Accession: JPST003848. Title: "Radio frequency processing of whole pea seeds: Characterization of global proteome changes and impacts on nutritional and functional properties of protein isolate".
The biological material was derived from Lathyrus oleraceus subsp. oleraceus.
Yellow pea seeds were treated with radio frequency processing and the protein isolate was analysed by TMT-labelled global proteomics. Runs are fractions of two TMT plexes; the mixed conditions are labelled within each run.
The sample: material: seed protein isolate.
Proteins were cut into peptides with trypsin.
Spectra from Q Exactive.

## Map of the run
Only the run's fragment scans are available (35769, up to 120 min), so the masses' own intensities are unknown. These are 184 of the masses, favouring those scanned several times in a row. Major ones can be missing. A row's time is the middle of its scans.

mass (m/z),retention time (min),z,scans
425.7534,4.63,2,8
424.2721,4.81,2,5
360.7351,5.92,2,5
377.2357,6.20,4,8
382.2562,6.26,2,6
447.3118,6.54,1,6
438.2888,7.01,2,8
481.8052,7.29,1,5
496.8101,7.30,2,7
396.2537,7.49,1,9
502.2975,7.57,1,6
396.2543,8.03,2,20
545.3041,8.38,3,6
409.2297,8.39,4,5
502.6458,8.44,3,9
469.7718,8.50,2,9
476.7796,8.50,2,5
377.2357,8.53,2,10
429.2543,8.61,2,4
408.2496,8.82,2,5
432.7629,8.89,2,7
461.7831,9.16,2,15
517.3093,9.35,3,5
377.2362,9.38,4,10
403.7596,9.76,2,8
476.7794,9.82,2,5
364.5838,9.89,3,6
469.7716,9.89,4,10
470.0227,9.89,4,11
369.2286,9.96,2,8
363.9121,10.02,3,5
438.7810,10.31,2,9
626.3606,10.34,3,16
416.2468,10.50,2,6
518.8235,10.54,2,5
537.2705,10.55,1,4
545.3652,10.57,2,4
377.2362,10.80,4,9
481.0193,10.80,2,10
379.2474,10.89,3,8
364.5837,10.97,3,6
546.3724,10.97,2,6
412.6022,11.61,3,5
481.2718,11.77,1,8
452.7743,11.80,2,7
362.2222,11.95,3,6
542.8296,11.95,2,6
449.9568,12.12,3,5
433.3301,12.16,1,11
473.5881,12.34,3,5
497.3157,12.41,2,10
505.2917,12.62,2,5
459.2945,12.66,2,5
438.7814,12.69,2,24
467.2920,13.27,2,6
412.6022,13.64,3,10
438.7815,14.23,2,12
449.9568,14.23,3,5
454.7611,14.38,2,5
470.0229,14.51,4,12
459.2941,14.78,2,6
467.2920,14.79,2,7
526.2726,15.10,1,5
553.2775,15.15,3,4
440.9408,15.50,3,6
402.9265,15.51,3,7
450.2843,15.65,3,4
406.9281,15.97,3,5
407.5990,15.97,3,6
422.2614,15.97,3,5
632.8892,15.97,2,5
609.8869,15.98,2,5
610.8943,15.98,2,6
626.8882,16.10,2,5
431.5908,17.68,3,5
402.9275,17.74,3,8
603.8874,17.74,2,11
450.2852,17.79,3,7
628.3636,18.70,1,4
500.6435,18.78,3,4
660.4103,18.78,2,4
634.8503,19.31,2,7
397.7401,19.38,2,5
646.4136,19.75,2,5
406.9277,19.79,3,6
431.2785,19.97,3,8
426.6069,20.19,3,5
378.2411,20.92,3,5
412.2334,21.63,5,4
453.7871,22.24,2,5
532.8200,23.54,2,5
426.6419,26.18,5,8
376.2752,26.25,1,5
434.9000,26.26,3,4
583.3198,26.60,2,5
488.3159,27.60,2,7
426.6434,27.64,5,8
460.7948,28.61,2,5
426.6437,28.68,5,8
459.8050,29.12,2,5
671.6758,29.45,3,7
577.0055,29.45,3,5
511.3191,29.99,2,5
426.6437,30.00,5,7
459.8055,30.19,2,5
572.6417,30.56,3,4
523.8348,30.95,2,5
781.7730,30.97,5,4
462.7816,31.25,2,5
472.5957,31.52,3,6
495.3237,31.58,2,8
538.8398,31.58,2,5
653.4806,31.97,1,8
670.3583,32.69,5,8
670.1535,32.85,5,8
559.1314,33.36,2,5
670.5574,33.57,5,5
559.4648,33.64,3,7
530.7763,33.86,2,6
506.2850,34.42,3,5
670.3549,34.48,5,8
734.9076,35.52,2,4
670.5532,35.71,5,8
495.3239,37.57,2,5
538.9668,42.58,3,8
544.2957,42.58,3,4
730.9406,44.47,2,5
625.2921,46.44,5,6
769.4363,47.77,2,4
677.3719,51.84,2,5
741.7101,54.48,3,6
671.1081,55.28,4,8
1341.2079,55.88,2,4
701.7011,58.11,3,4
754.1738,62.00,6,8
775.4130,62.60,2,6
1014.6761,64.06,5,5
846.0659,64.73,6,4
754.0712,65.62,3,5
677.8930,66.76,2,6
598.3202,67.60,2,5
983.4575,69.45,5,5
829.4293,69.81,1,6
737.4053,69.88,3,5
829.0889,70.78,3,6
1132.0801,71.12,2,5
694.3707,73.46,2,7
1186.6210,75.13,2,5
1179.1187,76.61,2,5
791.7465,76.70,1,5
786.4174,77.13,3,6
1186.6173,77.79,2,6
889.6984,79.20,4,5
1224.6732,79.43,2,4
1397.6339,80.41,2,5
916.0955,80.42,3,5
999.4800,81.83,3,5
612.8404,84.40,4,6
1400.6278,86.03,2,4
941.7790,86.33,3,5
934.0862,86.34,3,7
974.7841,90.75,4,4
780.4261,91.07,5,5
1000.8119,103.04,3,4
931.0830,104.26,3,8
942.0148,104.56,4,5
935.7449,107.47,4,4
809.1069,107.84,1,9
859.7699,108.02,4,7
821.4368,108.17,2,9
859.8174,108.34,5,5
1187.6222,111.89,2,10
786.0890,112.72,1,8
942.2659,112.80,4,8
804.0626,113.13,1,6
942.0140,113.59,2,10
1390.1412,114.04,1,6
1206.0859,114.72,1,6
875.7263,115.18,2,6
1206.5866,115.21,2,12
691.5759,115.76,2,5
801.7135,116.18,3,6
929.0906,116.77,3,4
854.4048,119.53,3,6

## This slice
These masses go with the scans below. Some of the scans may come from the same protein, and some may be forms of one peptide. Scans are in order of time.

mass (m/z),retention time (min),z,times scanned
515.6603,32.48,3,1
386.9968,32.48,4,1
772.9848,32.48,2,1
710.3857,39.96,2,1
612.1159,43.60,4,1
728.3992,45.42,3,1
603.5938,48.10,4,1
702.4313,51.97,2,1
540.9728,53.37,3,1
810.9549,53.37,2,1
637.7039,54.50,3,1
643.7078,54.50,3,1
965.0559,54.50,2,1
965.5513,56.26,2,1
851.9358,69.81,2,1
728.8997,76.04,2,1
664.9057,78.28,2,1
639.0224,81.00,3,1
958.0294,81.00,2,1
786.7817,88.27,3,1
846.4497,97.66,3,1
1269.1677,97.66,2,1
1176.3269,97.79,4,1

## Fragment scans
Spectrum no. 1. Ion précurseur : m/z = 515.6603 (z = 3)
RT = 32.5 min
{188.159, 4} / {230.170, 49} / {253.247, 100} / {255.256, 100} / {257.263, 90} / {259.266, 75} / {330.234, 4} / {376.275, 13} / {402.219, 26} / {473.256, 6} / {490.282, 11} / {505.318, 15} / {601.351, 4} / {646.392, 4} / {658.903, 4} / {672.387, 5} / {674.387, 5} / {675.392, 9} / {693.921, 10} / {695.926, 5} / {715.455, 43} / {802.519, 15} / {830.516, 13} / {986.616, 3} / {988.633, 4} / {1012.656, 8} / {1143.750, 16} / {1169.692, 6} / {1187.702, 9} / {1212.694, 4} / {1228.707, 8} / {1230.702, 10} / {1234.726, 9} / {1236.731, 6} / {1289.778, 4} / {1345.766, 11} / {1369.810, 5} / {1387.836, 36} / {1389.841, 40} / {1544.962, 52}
Best candidate: (+229.16)-GDAK(+229.16)PIEK(+229.16), probability 0.99
Protein: ABA-responsive protein ABR18 (Q06930)
Marked peaks: 230.17 whole tag, 376.28 y1, 402.22 b2, 473.26 b3, 505.32 y2, 715.46 y4, 802.52 a4, 830.52 b4, 1143.75 y6, 1169.69 b7, 1544.96 precursor

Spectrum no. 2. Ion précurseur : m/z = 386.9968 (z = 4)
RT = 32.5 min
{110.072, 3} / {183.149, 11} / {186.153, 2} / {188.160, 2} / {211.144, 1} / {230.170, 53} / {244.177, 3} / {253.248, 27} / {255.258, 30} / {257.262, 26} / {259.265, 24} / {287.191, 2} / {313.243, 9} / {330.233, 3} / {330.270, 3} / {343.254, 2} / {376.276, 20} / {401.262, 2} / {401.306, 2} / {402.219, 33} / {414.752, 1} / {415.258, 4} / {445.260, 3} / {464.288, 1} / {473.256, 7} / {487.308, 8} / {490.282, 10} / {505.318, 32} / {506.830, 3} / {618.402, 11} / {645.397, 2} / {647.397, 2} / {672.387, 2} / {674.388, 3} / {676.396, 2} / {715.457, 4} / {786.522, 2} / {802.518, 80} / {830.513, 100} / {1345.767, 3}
The same neutral mass as scan 1, at another charge and at about the same time. Recurring here: that scan's b2, b3, b4, y1, y2 and y4.
Best candidate: (+229.16)-GDAK(+229.16)PIEK(+229.16), probability 0.99
Protein: ABA-responsive protein ABR18 (Q06930)
Marked peaks: 183.15 int PI-CO, 211.14 int PI, 230.17 whole tag, 287.19 b1, 376.28 y1, 402.22 b2, 445.26 a3, 464.29 b5++, 473.26 b3, 487.31 y2-H2O, 505.32 y2, 618.40 y3, 715.46 y4, 802.52 a4, 830.51 b4

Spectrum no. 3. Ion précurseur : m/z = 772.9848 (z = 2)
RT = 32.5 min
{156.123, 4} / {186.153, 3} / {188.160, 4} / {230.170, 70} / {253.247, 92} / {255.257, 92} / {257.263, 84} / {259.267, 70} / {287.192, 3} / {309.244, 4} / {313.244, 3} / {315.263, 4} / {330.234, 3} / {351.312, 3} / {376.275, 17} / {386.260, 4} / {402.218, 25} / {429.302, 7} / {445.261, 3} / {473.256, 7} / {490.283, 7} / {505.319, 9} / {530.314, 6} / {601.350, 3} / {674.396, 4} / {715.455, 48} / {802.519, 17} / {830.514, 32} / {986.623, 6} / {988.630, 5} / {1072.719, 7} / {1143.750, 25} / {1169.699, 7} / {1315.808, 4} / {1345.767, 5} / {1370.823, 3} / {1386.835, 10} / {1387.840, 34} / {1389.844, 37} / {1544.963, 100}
Same neutral mass as scan 2, in a different charge state and at about the same time. Shared peaks include that scan's b1, b2, b3, b4, y1, y2 and y4.
Best candidate: (+229.16)-GDAK(+229.16)PIEK(+229.16), probability 0.99
Protein: ABA-responsive protein ABR18 (Q06930)
Marked peaks: 230.17 whole tag, 287.19 b1, 376.28 y1, 402.22 b2, 445.26 a3, 473.26 b3, 505.32 y2, 715.46 y4, 802.52 a4, 830.51 b4, 1072.72 y5, 1143.75 y6, 1169.70 b7, 1544.96 precursor

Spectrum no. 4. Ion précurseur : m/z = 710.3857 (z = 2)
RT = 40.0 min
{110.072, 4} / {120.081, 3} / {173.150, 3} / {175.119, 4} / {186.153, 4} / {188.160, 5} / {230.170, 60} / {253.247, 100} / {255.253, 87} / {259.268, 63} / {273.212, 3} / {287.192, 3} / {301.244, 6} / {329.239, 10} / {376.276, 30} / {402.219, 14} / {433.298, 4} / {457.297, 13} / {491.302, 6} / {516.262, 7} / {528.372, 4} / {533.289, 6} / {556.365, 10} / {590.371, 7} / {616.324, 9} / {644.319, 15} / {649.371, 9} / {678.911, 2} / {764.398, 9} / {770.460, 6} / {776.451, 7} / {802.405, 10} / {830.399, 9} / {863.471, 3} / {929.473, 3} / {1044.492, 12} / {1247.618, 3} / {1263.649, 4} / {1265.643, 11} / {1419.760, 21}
Best candidate: (+229.16)-GDNQWVDK(+229.16), probability 0.99
Protein: Elongation factor Tu, chloroplastic (tufA, O24310) (or a close relative)
Marked peaks: 230.17 whole tag, 287.19 b1, 376.28 y1, 402.22 b2, 491.30 y2, 516.26 b3, 590.37 y3, 616.32 a4, 644.32 b4, 776.45 y4, 802.41 a5, 830.40 b5, 929.47 b6, 1044.49 b7, 1419.76 precursor

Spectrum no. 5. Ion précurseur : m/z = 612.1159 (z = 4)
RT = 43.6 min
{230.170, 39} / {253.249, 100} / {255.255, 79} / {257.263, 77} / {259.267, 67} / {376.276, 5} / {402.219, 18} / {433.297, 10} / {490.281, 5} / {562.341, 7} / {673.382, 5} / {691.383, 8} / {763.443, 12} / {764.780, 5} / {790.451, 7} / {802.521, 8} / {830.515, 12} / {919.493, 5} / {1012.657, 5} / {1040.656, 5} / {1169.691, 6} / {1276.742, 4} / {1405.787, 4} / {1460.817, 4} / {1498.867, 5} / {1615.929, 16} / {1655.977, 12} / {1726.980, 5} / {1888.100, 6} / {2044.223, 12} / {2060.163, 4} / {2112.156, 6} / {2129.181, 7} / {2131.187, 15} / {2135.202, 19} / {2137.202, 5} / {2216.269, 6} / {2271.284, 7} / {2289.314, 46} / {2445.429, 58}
Compared with scan 1, this peptide measures about 900.48 Da heavier. The peaks in common include scan 1's b2, b4, b7 and y1. Moved by the same mass: that scan's y2 to 1405.79 (y8 here), y4 to 1615.93 (y10 here), y6 to 2044.22 (y12 here).
Best candidate: (+229.16)-GDAK(+229.16)PIEK(+229.16)EVEEGK(+229.16), probability 0.99
Protein: ABA-responsive protein ABR18 (Q06930)
Marked peaks: 230.17 whole tag, 376.28 y1, 402.22 b2, 433.30 y2, 562.34 y3, 691.38 y4, 790.45 y5, 802.52 a4, 830.52 b4, 919.49 y6, 1012.66 a6, 1040.66 b6, 1169.69 b7, 1276.74 y7, 1405.79 y8, 1615.93 y10, 2044.22 y12, 2445.43 precursor

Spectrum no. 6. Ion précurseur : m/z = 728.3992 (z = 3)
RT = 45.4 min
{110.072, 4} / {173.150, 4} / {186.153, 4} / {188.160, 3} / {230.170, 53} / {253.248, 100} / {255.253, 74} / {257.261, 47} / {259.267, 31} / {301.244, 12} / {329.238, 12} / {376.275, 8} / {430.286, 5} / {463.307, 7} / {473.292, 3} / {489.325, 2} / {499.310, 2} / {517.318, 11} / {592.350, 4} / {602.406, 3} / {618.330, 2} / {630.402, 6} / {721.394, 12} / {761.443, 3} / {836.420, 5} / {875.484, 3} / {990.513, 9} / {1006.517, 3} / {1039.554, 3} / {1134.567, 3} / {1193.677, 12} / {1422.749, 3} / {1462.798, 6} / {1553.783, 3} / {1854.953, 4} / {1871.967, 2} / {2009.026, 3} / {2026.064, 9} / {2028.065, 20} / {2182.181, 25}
Best candidate: (+229.16)-VTSIMNDK(+229.16)DEESK(+229.16), probability 0.99
Protein: Elongation factor Tu, chloroplastic (tufA, O24310)
Marked peaks: 230.17 whole tag, 301.24 a1, 329.24 b1, 376.28 y1, 430.29 b2, 463.31 y2, 489.33 a3, 499.31 b3-H2O, 517.32 b3, 592.35 y3, 602.41 a4, 630.40 b4, 721.39 y4, 761.44 b5, 836.42 y5, 875.48 b6, 990.51 b7, 1193.68 y6, 1422.75 y8, 1462.80 b9, 1553.78 y9, 1854.95 y12

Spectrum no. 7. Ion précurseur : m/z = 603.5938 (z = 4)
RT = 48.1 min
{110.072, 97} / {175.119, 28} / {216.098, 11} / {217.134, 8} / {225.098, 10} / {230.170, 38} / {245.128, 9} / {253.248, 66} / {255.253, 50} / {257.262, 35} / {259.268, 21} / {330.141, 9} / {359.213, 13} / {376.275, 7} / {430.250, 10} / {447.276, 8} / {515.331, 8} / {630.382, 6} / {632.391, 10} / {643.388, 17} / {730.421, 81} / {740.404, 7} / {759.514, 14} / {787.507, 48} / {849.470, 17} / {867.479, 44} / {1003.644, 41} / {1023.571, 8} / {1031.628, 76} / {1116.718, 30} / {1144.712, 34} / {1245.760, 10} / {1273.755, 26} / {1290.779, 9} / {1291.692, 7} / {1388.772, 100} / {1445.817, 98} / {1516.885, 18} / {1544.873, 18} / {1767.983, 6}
Best candidate: (+229.16)-EAK(+229.16)PFIEDGVHSQNLIR, probability 0.99
Protein: T-complex protein 1 subunit eta (KIW84_020727, A0A9D4YAC2)
Marked peaks: 110.07 imm(H), 175.12 y1, 216.10 int SQ, 217.13 int PF-CO, 225.10 int HS, 230.17 whole tag, 245.13 int PF, 330.14 int SQN, 359.21 b1, 430.25 b2, 515.33 y4, 643.39 y5, 730.42 y6, 759.51 a3, 787.51 b3, 849.47 y7-H2O, 867.48 y7, 1023.57 y9, 1031.63 b5, 1116.72 a6, 1144.71 b6, 1245.76 a7, 1273.76 b7, 1388.77 b8, 1445.82 b9, 1516.89 a10, 1544.87 b10

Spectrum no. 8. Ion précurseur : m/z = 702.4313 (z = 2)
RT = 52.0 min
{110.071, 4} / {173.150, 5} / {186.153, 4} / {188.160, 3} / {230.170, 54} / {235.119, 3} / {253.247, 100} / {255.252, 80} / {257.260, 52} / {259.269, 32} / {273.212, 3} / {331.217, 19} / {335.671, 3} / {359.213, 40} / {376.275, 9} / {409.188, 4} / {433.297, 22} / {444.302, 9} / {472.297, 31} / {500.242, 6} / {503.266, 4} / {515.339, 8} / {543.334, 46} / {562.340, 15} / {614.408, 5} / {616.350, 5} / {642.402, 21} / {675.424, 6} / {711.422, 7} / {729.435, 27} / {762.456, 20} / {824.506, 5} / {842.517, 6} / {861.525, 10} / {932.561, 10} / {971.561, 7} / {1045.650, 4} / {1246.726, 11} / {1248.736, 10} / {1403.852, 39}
Best candidate: (+229.16)-ELAVSIEGK(+229.16), probability 0.99
Protein: T-complex protein 1 subunit eta (KIW84_020727, A0A9D4YAC2)
Marked peaks: 230.17 whole tag, 331.22 a1, 359.21 b1, 376.28 y1, 433.30 y2, 444.30 a2, 472.30 b2, 515.34 a3, 543.33 b3, 562.34 y3, 614.41 a4, 642.40 b4, 675.42 y4, 711.42 b5-H2O, 729.44 b5, 762.46 y5, 824.51 b6-H2O, 842.52 b6, 861.53 y6, 932.56 y7, 971.56 b7, 1045.65 y8, 1403.85 precursor

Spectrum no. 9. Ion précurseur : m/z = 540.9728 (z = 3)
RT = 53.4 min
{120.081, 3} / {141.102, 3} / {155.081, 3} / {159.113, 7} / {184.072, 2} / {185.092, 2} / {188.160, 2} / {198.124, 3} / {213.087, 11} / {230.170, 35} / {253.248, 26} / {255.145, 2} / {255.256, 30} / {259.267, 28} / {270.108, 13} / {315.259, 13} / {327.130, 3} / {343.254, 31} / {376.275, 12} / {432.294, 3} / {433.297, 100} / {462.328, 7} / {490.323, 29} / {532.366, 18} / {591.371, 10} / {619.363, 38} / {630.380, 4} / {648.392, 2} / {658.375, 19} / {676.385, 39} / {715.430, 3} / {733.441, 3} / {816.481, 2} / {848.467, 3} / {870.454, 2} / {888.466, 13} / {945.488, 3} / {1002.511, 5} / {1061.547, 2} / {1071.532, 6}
Best candidate: (+229.16)-LFEGPN(+0.98)GGSVGK(+229.16), probability 0.99
Protein: ABA-responsive protein ABR18 (Q06930)
Marked peaks: 120.08 imm(F), 155.08 int GP, 185.09 int PN(+0.98)-CO, 213.09 int PN(+0.98), 230.17 whole tag, 270.11 int GPN(+0.98), 315.26 a1, 327.13 int GPN(+0.98)G, 343.25 b1, 376.28 y1, 433.30 y2, 462.33 a2, 490.32 b2, 532.37 y3, 591.37 a3, 619.36 b3, 648.39 a4, 658.38 b4-H2O, 676.39 b4, 715.43 y6-H2O, 733.44 y6, 848.47 y7, 870.45 b6-H2O, 888.47 b6, 945.49 b7, 1002.51 b8, 1071.53 b9-H2O

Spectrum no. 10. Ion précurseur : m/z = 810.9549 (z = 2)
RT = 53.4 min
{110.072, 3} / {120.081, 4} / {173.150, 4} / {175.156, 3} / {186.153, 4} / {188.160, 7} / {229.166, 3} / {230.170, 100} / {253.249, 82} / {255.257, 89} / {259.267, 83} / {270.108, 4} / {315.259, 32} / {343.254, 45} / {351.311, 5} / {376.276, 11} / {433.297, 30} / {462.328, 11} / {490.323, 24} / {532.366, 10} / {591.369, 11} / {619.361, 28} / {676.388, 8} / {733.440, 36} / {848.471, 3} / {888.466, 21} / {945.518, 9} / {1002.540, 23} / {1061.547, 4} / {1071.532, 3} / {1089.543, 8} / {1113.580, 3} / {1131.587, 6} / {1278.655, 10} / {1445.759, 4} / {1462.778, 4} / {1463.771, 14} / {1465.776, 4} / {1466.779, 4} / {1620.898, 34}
The same neutral mass as scan 9, at another charge and at about the same time. The peaks in common include that scan's b3, b4, b6, y1, y2, y3, y6 and y7.
Best candidate: (+229.16)-LFEGPN(+0.98)GGSVGK(+229.16), probability 0.99
Protein: ABA-responsive protein ABR18 (Q06930)
Marked peaks: 120.08 imm(F), 230.17 whole tag, 270.11 int GPN(+0.98), 315.26 a1, 343.25 b1, 376.28 y1, 433.30 y2, 462.33 a2, 490.32 b2, 532.37 y3, 591.37 a3, 619.36 b3, 676.39 b4, 733.44 y6, 848.47 y7, 888.47 b6, 945.52 y8, 1002.54 y9, 1061.55 a9, 1071.53 b9-H2O, 1089.54 b9, 1113.58 y10-H2O, 1131.59 y10, 1278.66 y11, 1620.90 precursor

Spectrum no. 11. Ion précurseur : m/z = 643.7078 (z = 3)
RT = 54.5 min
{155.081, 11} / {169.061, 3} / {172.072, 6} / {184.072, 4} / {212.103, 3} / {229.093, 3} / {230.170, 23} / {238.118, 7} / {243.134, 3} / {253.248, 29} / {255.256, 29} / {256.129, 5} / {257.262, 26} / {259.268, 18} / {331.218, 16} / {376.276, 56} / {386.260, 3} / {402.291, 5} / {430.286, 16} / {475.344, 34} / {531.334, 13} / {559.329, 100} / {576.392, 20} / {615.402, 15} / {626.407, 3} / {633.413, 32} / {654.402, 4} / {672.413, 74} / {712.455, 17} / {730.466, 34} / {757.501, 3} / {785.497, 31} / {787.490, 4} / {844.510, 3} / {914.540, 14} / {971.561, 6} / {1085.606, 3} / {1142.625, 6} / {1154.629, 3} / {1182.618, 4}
Best candidate: (+229.16)-TVEILEGNGGPGTVK(+229.16), probability 0.99
Protein: ABA-responsive protein ABR18 (Q06930)
Marked peaks: 155.08 int GP, 172.07 int GN, 212.10 int GGP, 229.09 int GNG, 230.17 whole tag, 238.12 int PGT-H2O, 243.13 int EI, 256.13 int PGT, 331.22 b1, 376.28 y1, 402.29 a2, 430.29 b2, 475.34 y2, 531.33 a3, 559.33 b3, 576.39 y3, 615.40 y4-H2O, 633.41 y4, 654.40 b4-H2O, 672.41 b4, 712.46 y5-H2O, 730.47 y5, 757.50 a5, 785.50 b5, 787.49 y6, 844.51 y7, 914.54 b6, 971.56 b7, 1085.61 b8, 1142.63 b9, 1182.62 b10-NH3

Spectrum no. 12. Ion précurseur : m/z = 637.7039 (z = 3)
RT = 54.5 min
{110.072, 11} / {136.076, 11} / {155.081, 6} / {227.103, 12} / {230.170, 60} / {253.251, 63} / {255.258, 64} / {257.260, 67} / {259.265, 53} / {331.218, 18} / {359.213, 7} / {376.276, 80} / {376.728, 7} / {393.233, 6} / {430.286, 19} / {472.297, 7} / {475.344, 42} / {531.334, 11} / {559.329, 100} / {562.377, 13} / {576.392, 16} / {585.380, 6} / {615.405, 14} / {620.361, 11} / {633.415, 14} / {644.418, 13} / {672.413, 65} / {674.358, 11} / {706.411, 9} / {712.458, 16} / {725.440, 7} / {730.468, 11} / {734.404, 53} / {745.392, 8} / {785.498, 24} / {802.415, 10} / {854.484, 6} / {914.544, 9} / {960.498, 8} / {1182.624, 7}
Best candidate: none found

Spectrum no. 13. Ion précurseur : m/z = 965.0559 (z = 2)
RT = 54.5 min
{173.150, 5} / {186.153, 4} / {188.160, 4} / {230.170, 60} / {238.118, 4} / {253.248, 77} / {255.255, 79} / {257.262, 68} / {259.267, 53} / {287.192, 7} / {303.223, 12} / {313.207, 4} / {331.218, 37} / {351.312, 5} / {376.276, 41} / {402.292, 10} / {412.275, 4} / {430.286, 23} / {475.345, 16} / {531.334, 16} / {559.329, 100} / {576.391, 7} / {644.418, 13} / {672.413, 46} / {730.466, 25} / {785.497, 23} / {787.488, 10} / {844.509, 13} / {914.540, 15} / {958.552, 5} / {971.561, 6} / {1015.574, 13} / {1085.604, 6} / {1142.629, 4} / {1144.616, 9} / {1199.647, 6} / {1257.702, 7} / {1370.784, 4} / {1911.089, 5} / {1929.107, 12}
The same neutral mass as scan 11, in a different charge state and at about the same time. Recurring here: that scan's b8, b9, y1, y2, y3, y5, y6 and y7.
Best candidate: (+229.16)-TVEILEGNGGPGTVK(+229.16), probability 0.99
Protein: ABA-responsive protein ABR18 (Q06930)
Marked peaks: 230.17 whole tag, 303.22 a1, 331.22 b1, 376.28 y1, 402.29 a2, 412.28 b2-H2O, 430.29 b2, 475.35 y2, 531.33 a3, 559.33 b3, 576.39 y3, 644.42 a4, 672.41 b4, 730.47 y5, 785.50 b5, 787.49 y6, 844.51 y7, 914.54 b6, 958.55 y8, 971.56 b7, 1015.57 y9, 1085.60 b8, 1142.63 b9, 1144.62 y10, 1199.65 b10, 1257.70 y11, 1370.78 y12, 1929.11 precursor

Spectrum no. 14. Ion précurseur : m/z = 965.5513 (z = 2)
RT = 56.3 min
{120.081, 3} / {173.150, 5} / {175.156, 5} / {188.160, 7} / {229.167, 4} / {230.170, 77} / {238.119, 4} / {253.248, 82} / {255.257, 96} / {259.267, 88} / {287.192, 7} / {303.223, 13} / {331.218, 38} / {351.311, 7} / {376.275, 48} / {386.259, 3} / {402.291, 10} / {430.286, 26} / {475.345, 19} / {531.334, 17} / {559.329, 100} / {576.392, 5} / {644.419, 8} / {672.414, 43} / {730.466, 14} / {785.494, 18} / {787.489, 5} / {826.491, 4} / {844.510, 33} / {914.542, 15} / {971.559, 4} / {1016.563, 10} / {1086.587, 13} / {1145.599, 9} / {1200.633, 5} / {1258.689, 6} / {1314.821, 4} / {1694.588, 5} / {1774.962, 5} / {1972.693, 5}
Relative to scan 11, this peptide measures about 0.99 Da heavier. Shared peaks include that scan's b6, b7, y1, y2, y3, y5, y6 and y7. Moved by the same mass: scan 11's b8 to 1086.59.
Best candidate: (+229.16)-TVEILEGN(+0.98)GGPGTVK(+229.16), probability 0.99
Protein: ABA-responsive protein ABR18 (Q06930)
Marked peaks: 230.17 whole tag, 303.22 a1, 331.22 b1, 376.28 y1, 402.29 a2, 430.29 b2, 475.35 y2, 531.33 a3, 559.33 b3, 576.39 y3, 644.42 a4, 672.41 b4, 730.47 y5, 785.49 b5, 787.49 y6, 826.49 y7-H2O, 844.51 y7, 914.54 b6, 971.56 b7, 1016.56 y9, 1086.59 b8, 1145.60 y10, 1200.63 b10, 1258.69 y11

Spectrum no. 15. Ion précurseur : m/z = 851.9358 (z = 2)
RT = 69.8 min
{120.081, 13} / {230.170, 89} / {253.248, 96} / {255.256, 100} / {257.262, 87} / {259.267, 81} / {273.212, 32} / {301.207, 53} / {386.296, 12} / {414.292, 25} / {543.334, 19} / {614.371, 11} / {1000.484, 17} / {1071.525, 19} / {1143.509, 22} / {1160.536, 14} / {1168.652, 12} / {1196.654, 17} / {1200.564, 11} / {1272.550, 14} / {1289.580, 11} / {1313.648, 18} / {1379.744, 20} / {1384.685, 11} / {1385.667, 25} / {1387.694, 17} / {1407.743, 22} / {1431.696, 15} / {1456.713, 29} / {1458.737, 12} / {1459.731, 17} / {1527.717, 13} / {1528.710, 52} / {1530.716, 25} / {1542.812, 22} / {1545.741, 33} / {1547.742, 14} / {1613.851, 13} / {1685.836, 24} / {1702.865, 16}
Best candidate: unknown

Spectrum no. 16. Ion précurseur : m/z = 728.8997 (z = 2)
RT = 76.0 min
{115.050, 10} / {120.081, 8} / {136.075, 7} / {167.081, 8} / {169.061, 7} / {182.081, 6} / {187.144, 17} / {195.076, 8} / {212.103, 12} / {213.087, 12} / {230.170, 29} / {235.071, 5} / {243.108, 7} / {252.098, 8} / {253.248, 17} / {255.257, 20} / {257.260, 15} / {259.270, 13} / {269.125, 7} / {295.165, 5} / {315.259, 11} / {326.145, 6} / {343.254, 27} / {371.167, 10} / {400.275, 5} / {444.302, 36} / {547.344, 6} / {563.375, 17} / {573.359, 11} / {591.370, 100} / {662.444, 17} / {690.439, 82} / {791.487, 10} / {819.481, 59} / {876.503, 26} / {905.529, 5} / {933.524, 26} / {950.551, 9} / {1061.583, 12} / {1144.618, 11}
Best candidate: (+229.16)-LTFVEGGQTLY, probability 0.99
Protein: ABA-responsive protein ABR18 (Q06930)
Marked peaks: 115.05 int GG, 120.08 imm(F), 136.08 imm(Y), 182.08 y1, 230.17 whole tag, 243.11 int GGQ, 295.17 y2, 315.26 a1, 343.25 b1, 444.30 b2, 563.38 a3, 573.36 b3-H2O, 591.37 b3, 662.44 a4, 690.44 b4, 791.49 a5, 819.48 b5, 876.50 b6, 905.53 a7, 933.52 b7, 1061.58 b8, 1144.62 b9-H2O

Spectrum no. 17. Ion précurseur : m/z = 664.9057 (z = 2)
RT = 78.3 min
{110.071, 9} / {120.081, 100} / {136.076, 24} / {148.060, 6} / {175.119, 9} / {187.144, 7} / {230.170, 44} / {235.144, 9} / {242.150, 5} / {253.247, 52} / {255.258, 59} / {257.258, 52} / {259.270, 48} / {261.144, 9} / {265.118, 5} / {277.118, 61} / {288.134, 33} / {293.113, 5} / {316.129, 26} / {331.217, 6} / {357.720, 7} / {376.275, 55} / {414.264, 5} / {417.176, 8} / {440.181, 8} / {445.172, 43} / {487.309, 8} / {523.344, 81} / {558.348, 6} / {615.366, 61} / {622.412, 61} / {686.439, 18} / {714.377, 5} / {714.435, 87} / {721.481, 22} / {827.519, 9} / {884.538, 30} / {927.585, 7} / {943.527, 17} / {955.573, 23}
Best candidate: (+229.16)-TVGAGVIGAIIE, probability 0.99
Protein: Elongation factor Tu, chloroplastic (tufA, O24310)
Marked peaks: 148.06 y1, 230.17 whole tag, 242.15 int IGA, 261.14 y2, 331.22 b1, 487.31 b3, 558.35 b4, 615.37 b5, 686.44 a6, 714.44 b6, 827.52 b7, 884.54 b8, 927.59 a9, 955.57 b9

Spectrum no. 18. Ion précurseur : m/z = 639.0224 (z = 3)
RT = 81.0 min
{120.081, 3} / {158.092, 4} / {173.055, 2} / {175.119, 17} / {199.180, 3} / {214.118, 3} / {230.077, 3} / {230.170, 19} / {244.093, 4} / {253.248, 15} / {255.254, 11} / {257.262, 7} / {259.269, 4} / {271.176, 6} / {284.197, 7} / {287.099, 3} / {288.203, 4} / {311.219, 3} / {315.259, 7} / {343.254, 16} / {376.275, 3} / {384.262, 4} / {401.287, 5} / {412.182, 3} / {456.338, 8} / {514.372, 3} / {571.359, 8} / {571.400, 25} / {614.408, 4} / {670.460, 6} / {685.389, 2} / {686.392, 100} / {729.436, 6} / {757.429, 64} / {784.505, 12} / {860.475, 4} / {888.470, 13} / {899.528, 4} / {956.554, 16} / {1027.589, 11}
Best candidate: (+229.16)-ILDDAMAGDNVGLLLR, probability 0.99
Protein: Elongation factor Tu, chloroplastic (tufA, O24310)
Marked peaks: 158.09 y1-NH3, 173.06 int GD, 175.12 y1, 214.12 int NV, 230.08 int DN, 230.17 whole tag, 244.09 int AGD, 271.18 y2-NH3, 284.20 int GLL, 287.10 int GDN, 288.20 y2, 315.26 a1, 343.25 b1, 384.26 y3-NH3, 401.29 y3, 456.34 b2, 514.37 y4, 571.36 b3, 670.46 y6, 686.39 b4, 729.44 a5, 757.43 b5, 784.51 y7, 860.48 a6, 888.47 b6, 899.53 y8, 956.55 y9, 1027.59 y10

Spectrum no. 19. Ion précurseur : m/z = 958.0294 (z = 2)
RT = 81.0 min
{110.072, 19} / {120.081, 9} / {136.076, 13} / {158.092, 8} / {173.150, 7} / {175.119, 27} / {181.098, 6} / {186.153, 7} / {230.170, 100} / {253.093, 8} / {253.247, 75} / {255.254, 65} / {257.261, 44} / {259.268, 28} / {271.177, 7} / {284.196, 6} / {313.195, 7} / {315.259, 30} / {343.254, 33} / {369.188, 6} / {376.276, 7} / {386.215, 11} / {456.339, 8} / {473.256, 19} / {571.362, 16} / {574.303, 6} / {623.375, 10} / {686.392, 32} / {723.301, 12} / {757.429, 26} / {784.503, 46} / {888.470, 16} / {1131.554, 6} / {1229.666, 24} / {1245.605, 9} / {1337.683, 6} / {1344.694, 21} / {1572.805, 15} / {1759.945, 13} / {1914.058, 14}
The same neutral mass as scan 18, in a different charge state and at about the same time. The peaks in common include scan 18's b1, b2, b3, b4, b5, b6, y1 and y7.
Best candidate: (+229.16)-ILDDAMAGDNVGLLLR, probability 0.99
Protein: Elongation factor Tu, chloroplastic (tufA, O24310)
Marked peaks: 158.09 y1-NH3, 175.12 y1, 230.17 whole tag, 271.18 y2-NH3, 284.20 int GLL, 315.26 a1, 343.25 b1, 456.34 b2, 571.36 b3, 686.39 b4, 757.43 b5, 784.50 y7, 888.47 b6, 1131.55 b9, 1229.67 y12, 1245.61 b10, 1344.69 y13, 1572.81 y15

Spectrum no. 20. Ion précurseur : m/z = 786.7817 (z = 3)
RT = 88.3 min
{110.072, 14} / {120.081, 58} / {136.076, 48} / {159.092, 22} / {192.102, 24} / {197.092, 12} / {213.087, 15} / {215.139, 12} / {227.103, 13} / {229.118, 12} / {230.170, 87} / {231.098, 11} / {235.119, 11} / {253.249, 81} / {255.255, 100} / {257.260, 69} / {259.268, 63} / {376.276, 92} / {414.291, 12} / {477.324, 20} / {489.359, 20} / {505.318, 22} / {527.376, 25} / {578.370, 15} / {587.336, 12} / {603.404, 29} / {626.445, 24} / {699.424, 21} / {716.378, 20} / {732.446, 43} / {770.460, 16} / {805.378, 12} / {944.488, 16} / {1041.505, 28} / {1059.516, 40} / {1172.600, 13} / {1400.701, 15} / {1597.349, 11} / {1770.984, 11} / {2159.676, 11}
Best candidate: (+42.01)-ATEENK(+229.16)DLVEILENLK(+229.16), probability 0.99
Protein: Molybdopterin synthase catalytic subunit (KIW84_055596, A0A9D4WYA8)
Marked peaks: 197.09 b2-H2O, 230.17 whole tag, 376.28 y1, 489.36 y2, 587.34 int NK(+229.16)D, 603.40 y3, 716.38 int ENK(+229.16)D, 732.45 y4, 944.49 b6, 1041.51 b7-H2O, 1059.52 b7, 1172.60 b8, 1400.70 b10

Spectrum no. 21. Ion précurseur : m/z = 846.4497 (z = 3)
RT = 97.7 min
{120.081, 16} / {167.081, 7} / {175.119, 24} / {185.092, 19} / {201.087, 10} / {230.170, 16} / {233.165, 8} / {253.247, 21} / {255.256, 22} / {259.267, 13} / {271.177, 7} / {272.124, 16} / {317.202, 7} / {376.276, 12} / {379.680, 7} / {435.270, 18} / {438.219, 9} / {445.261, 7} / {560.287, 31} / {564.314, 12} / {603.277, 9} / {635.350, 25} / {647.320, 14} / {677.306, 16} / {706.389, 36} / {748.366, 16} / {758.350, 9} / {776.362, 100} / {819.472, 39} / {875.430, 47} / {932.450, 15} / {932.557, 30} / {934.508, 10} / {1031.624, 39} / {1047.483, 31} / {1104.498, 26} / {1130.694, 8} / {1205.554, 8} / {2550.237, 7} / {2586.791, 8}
Best candidate: (+229.16)-SQDSEVGDGTTTVVLLAAEFLR, probability 0.99
Protein: T-complex protein 1 subunit eta (KIW84_020727, A0A9D4YAC2)
Marked peaks: 120.08 imm(F), 175.12 y1, 201.09 int AE, 230.17 whole tag, 271.18 y2-NH3, 272.12 int VGD, 317.20 b1, 435.27 y3, 445.26 b2, 560.29 b3, 564.31 y4, 635.35 y5, 647.32 b4, 706.39 y6, 748.37 a5, 758.35 b5-H2O, 776.36 b5, 819.47 y7, 875.43 b6, 932.45 b7, 932.56 y8, 1031.62 y9, 1047.48 b8, 1104.50 b9, 1130.69 y10, 1205.55 b10

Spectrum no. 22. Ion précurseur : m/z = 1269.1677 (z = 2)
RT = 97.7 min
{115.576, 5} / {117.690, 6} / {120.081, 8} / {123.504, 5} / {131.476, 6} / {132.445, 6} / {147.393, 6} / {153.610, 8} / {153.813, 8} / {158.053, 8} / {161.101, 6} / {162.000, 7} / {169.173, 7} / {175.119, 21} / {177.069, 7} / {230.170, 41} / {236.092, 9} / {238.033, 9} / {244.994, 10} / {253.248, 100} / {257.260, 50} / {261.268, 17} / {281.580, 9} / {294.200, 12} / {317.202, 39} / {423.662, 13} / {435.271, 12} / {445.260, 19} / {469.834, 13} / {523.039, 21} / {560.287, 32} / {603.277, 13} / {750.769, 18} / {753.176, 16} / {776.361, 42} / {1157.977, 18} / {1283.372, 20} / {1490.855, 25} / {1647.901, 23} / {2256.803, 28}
The same neutral mass as scan 21, in a different charge state and at about the same time. The peaks in common include scan 21's b1, b2, b3, b5, y1 and y3.
Best candidate: (+229.16)-SQDSEVGDGTTTVVLLAAEFLR, probability 0.90
Protein: T-complex protein 1 subunit eta (KIW84_020727, A0A9D4YAC2)
Marked peaks: 120.08 imm(F), 175.12 y1, 230.17 whole tag, 317.20 b1, 435.27 y3, 445.26 b2, 560.29 b3, 776.36 b5, 1490.86 y14

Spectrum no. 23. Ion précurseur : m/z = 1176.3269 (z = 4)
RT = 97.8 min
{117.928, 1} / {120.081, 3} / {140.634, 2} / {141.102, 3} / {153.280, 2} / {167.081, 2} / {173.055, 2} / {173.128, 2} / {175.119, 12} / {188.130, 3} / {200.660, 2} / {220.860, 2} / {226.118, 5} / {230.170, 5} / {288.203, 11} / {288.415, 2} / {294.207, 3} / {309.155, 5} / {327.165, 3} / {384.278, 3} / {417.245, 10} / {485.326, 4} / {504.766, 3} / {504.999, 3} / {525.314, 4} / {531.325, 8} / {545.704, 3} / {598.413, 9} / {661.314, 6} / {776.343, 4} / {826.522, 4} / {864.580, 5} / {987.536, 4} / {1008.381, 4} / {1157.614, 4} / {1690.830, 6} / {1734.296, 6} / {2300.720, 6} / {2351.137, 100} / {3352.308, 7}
Best candidate: no peptide assigned

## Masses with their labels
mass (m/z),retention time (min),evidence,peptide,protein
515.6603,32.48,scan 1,(+229.16)-GDAK(+229.16)PIEK(+229.16),ABA-responsive protein ABR18 (Q06930)
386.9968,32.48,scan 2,(+229.16)-GDAK(+229.16)PIEK(+229.16),ABA-responsive protein ABR18 (Q06930)
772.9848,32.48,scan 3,(+229.16)-GDAK(+229.16)PIEK(+229.16),ABA-responsive protein ABR18 (Q06930)
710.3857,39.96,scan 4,(+229.16)-GDNQWVDK(+229.16),tufA (or a close relative)
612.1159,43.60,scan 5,(+229.16)-GDAK(+229.16)PIEK(+229.16)EVEEGK(+229.16),ABA-responsive protein ABR18 (Q06930)
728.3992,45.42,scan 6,(+229.16)-VTSIMNDK(+229.16)DEESK(+229.16),tufA
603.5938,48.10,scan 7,(+229.16)-EAK(+229.16)PFIEDGVHSQNLIR,T-complex protein 1 subunit eta (A0A9D4YAC2)
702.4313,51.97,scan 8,(+229.16)-ELAVSIEGK(+229.16),T-complex protein 1 subunit eta (A0A9D4YAC2)
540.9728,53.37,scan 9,(+229.16)-LFEGPN(+0.98)GGSVGK(+229.16),ABA-responsive protein ABR18 (Q06930)
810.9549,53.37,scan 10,(+229.16)-LFEGPN(+0.98)GGSVGK(+229.16),ABA-responsive protein ABR18 (Q06930)
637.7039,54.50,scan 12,no label,-
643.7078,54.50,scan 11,(+229.16)-TVEILEGNGGPGTVK(+229.16),ABA-responsive protein ABR18 (Q06930)
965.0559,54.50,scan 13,(+229.16)-TVEILEGNGGPGTVK(+229.16),ABA-responsive protein ABR18 (Q06930)
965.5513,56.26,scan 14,(+229.16)-TVEILEGN(+0.98)GGPGTVK(+229.16),ABA-responsive protein ABR18 (Q06930)
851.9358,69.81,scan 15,no label,-
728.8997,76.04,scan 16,(+229.16)-LTFVEGGQTLY,ABA-responsive protein ABR18 (Q06930)
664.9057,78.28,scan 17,(+229.16)-TVGAGVIGAIIE,tufA
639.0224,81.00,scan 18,(+229.16)-ILDDAMAGDNVGLLLR,tufA
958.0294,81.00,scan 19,(+229.16)-ILDDAMAGDNVGLLLR,tufA
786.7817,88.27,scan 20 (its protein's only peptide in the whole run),(+42.01)-ATEENK(+229.16)DLVEILENLK(+229.16),Molybdopterin synthase catalytic subunit (A0A9D4WYA8) (rests on one peptide)
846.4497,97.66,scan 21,(+229.16)-SQDSEVGDGTTTVVLLAAEFLR,T-complex protein 1 subunit eta (A0A9D4YAC2)
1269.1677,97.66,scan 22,(+229.16)-SQDSEVGDGTTTVVLLAAEFLR,T-complex protein 1 subunit eta (A0A9D4YAC2)
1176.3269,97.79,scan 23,no label,-

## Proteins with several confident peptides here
- Scans 1, 2, 3, 5, 9, 10, 11, 13, 14 and 16: 5 peptides of ABA-responsive protein ABR18 (Q06930). These scans cover residues 40-54, 56-66, 104-115 and 124-137 of its 158 residues.
- Scans 4, 6, 17, 18 and 19: 4 peptides of Elongation factor Tu, chloroplastic (tufA, O24310). These scans cover residues 270-277, 354-369, 431-443 and 477-488 of its 488 residues. 1 of the peptides could also come from a close relative.
- Scans 7, 8, 21 and 22: 3 peptides of T-complex protein 1 subunit eta (KIW84_020727, A0A9D4YAC2). These scans cover residues 88-126 and 141-149 of its 561 residues.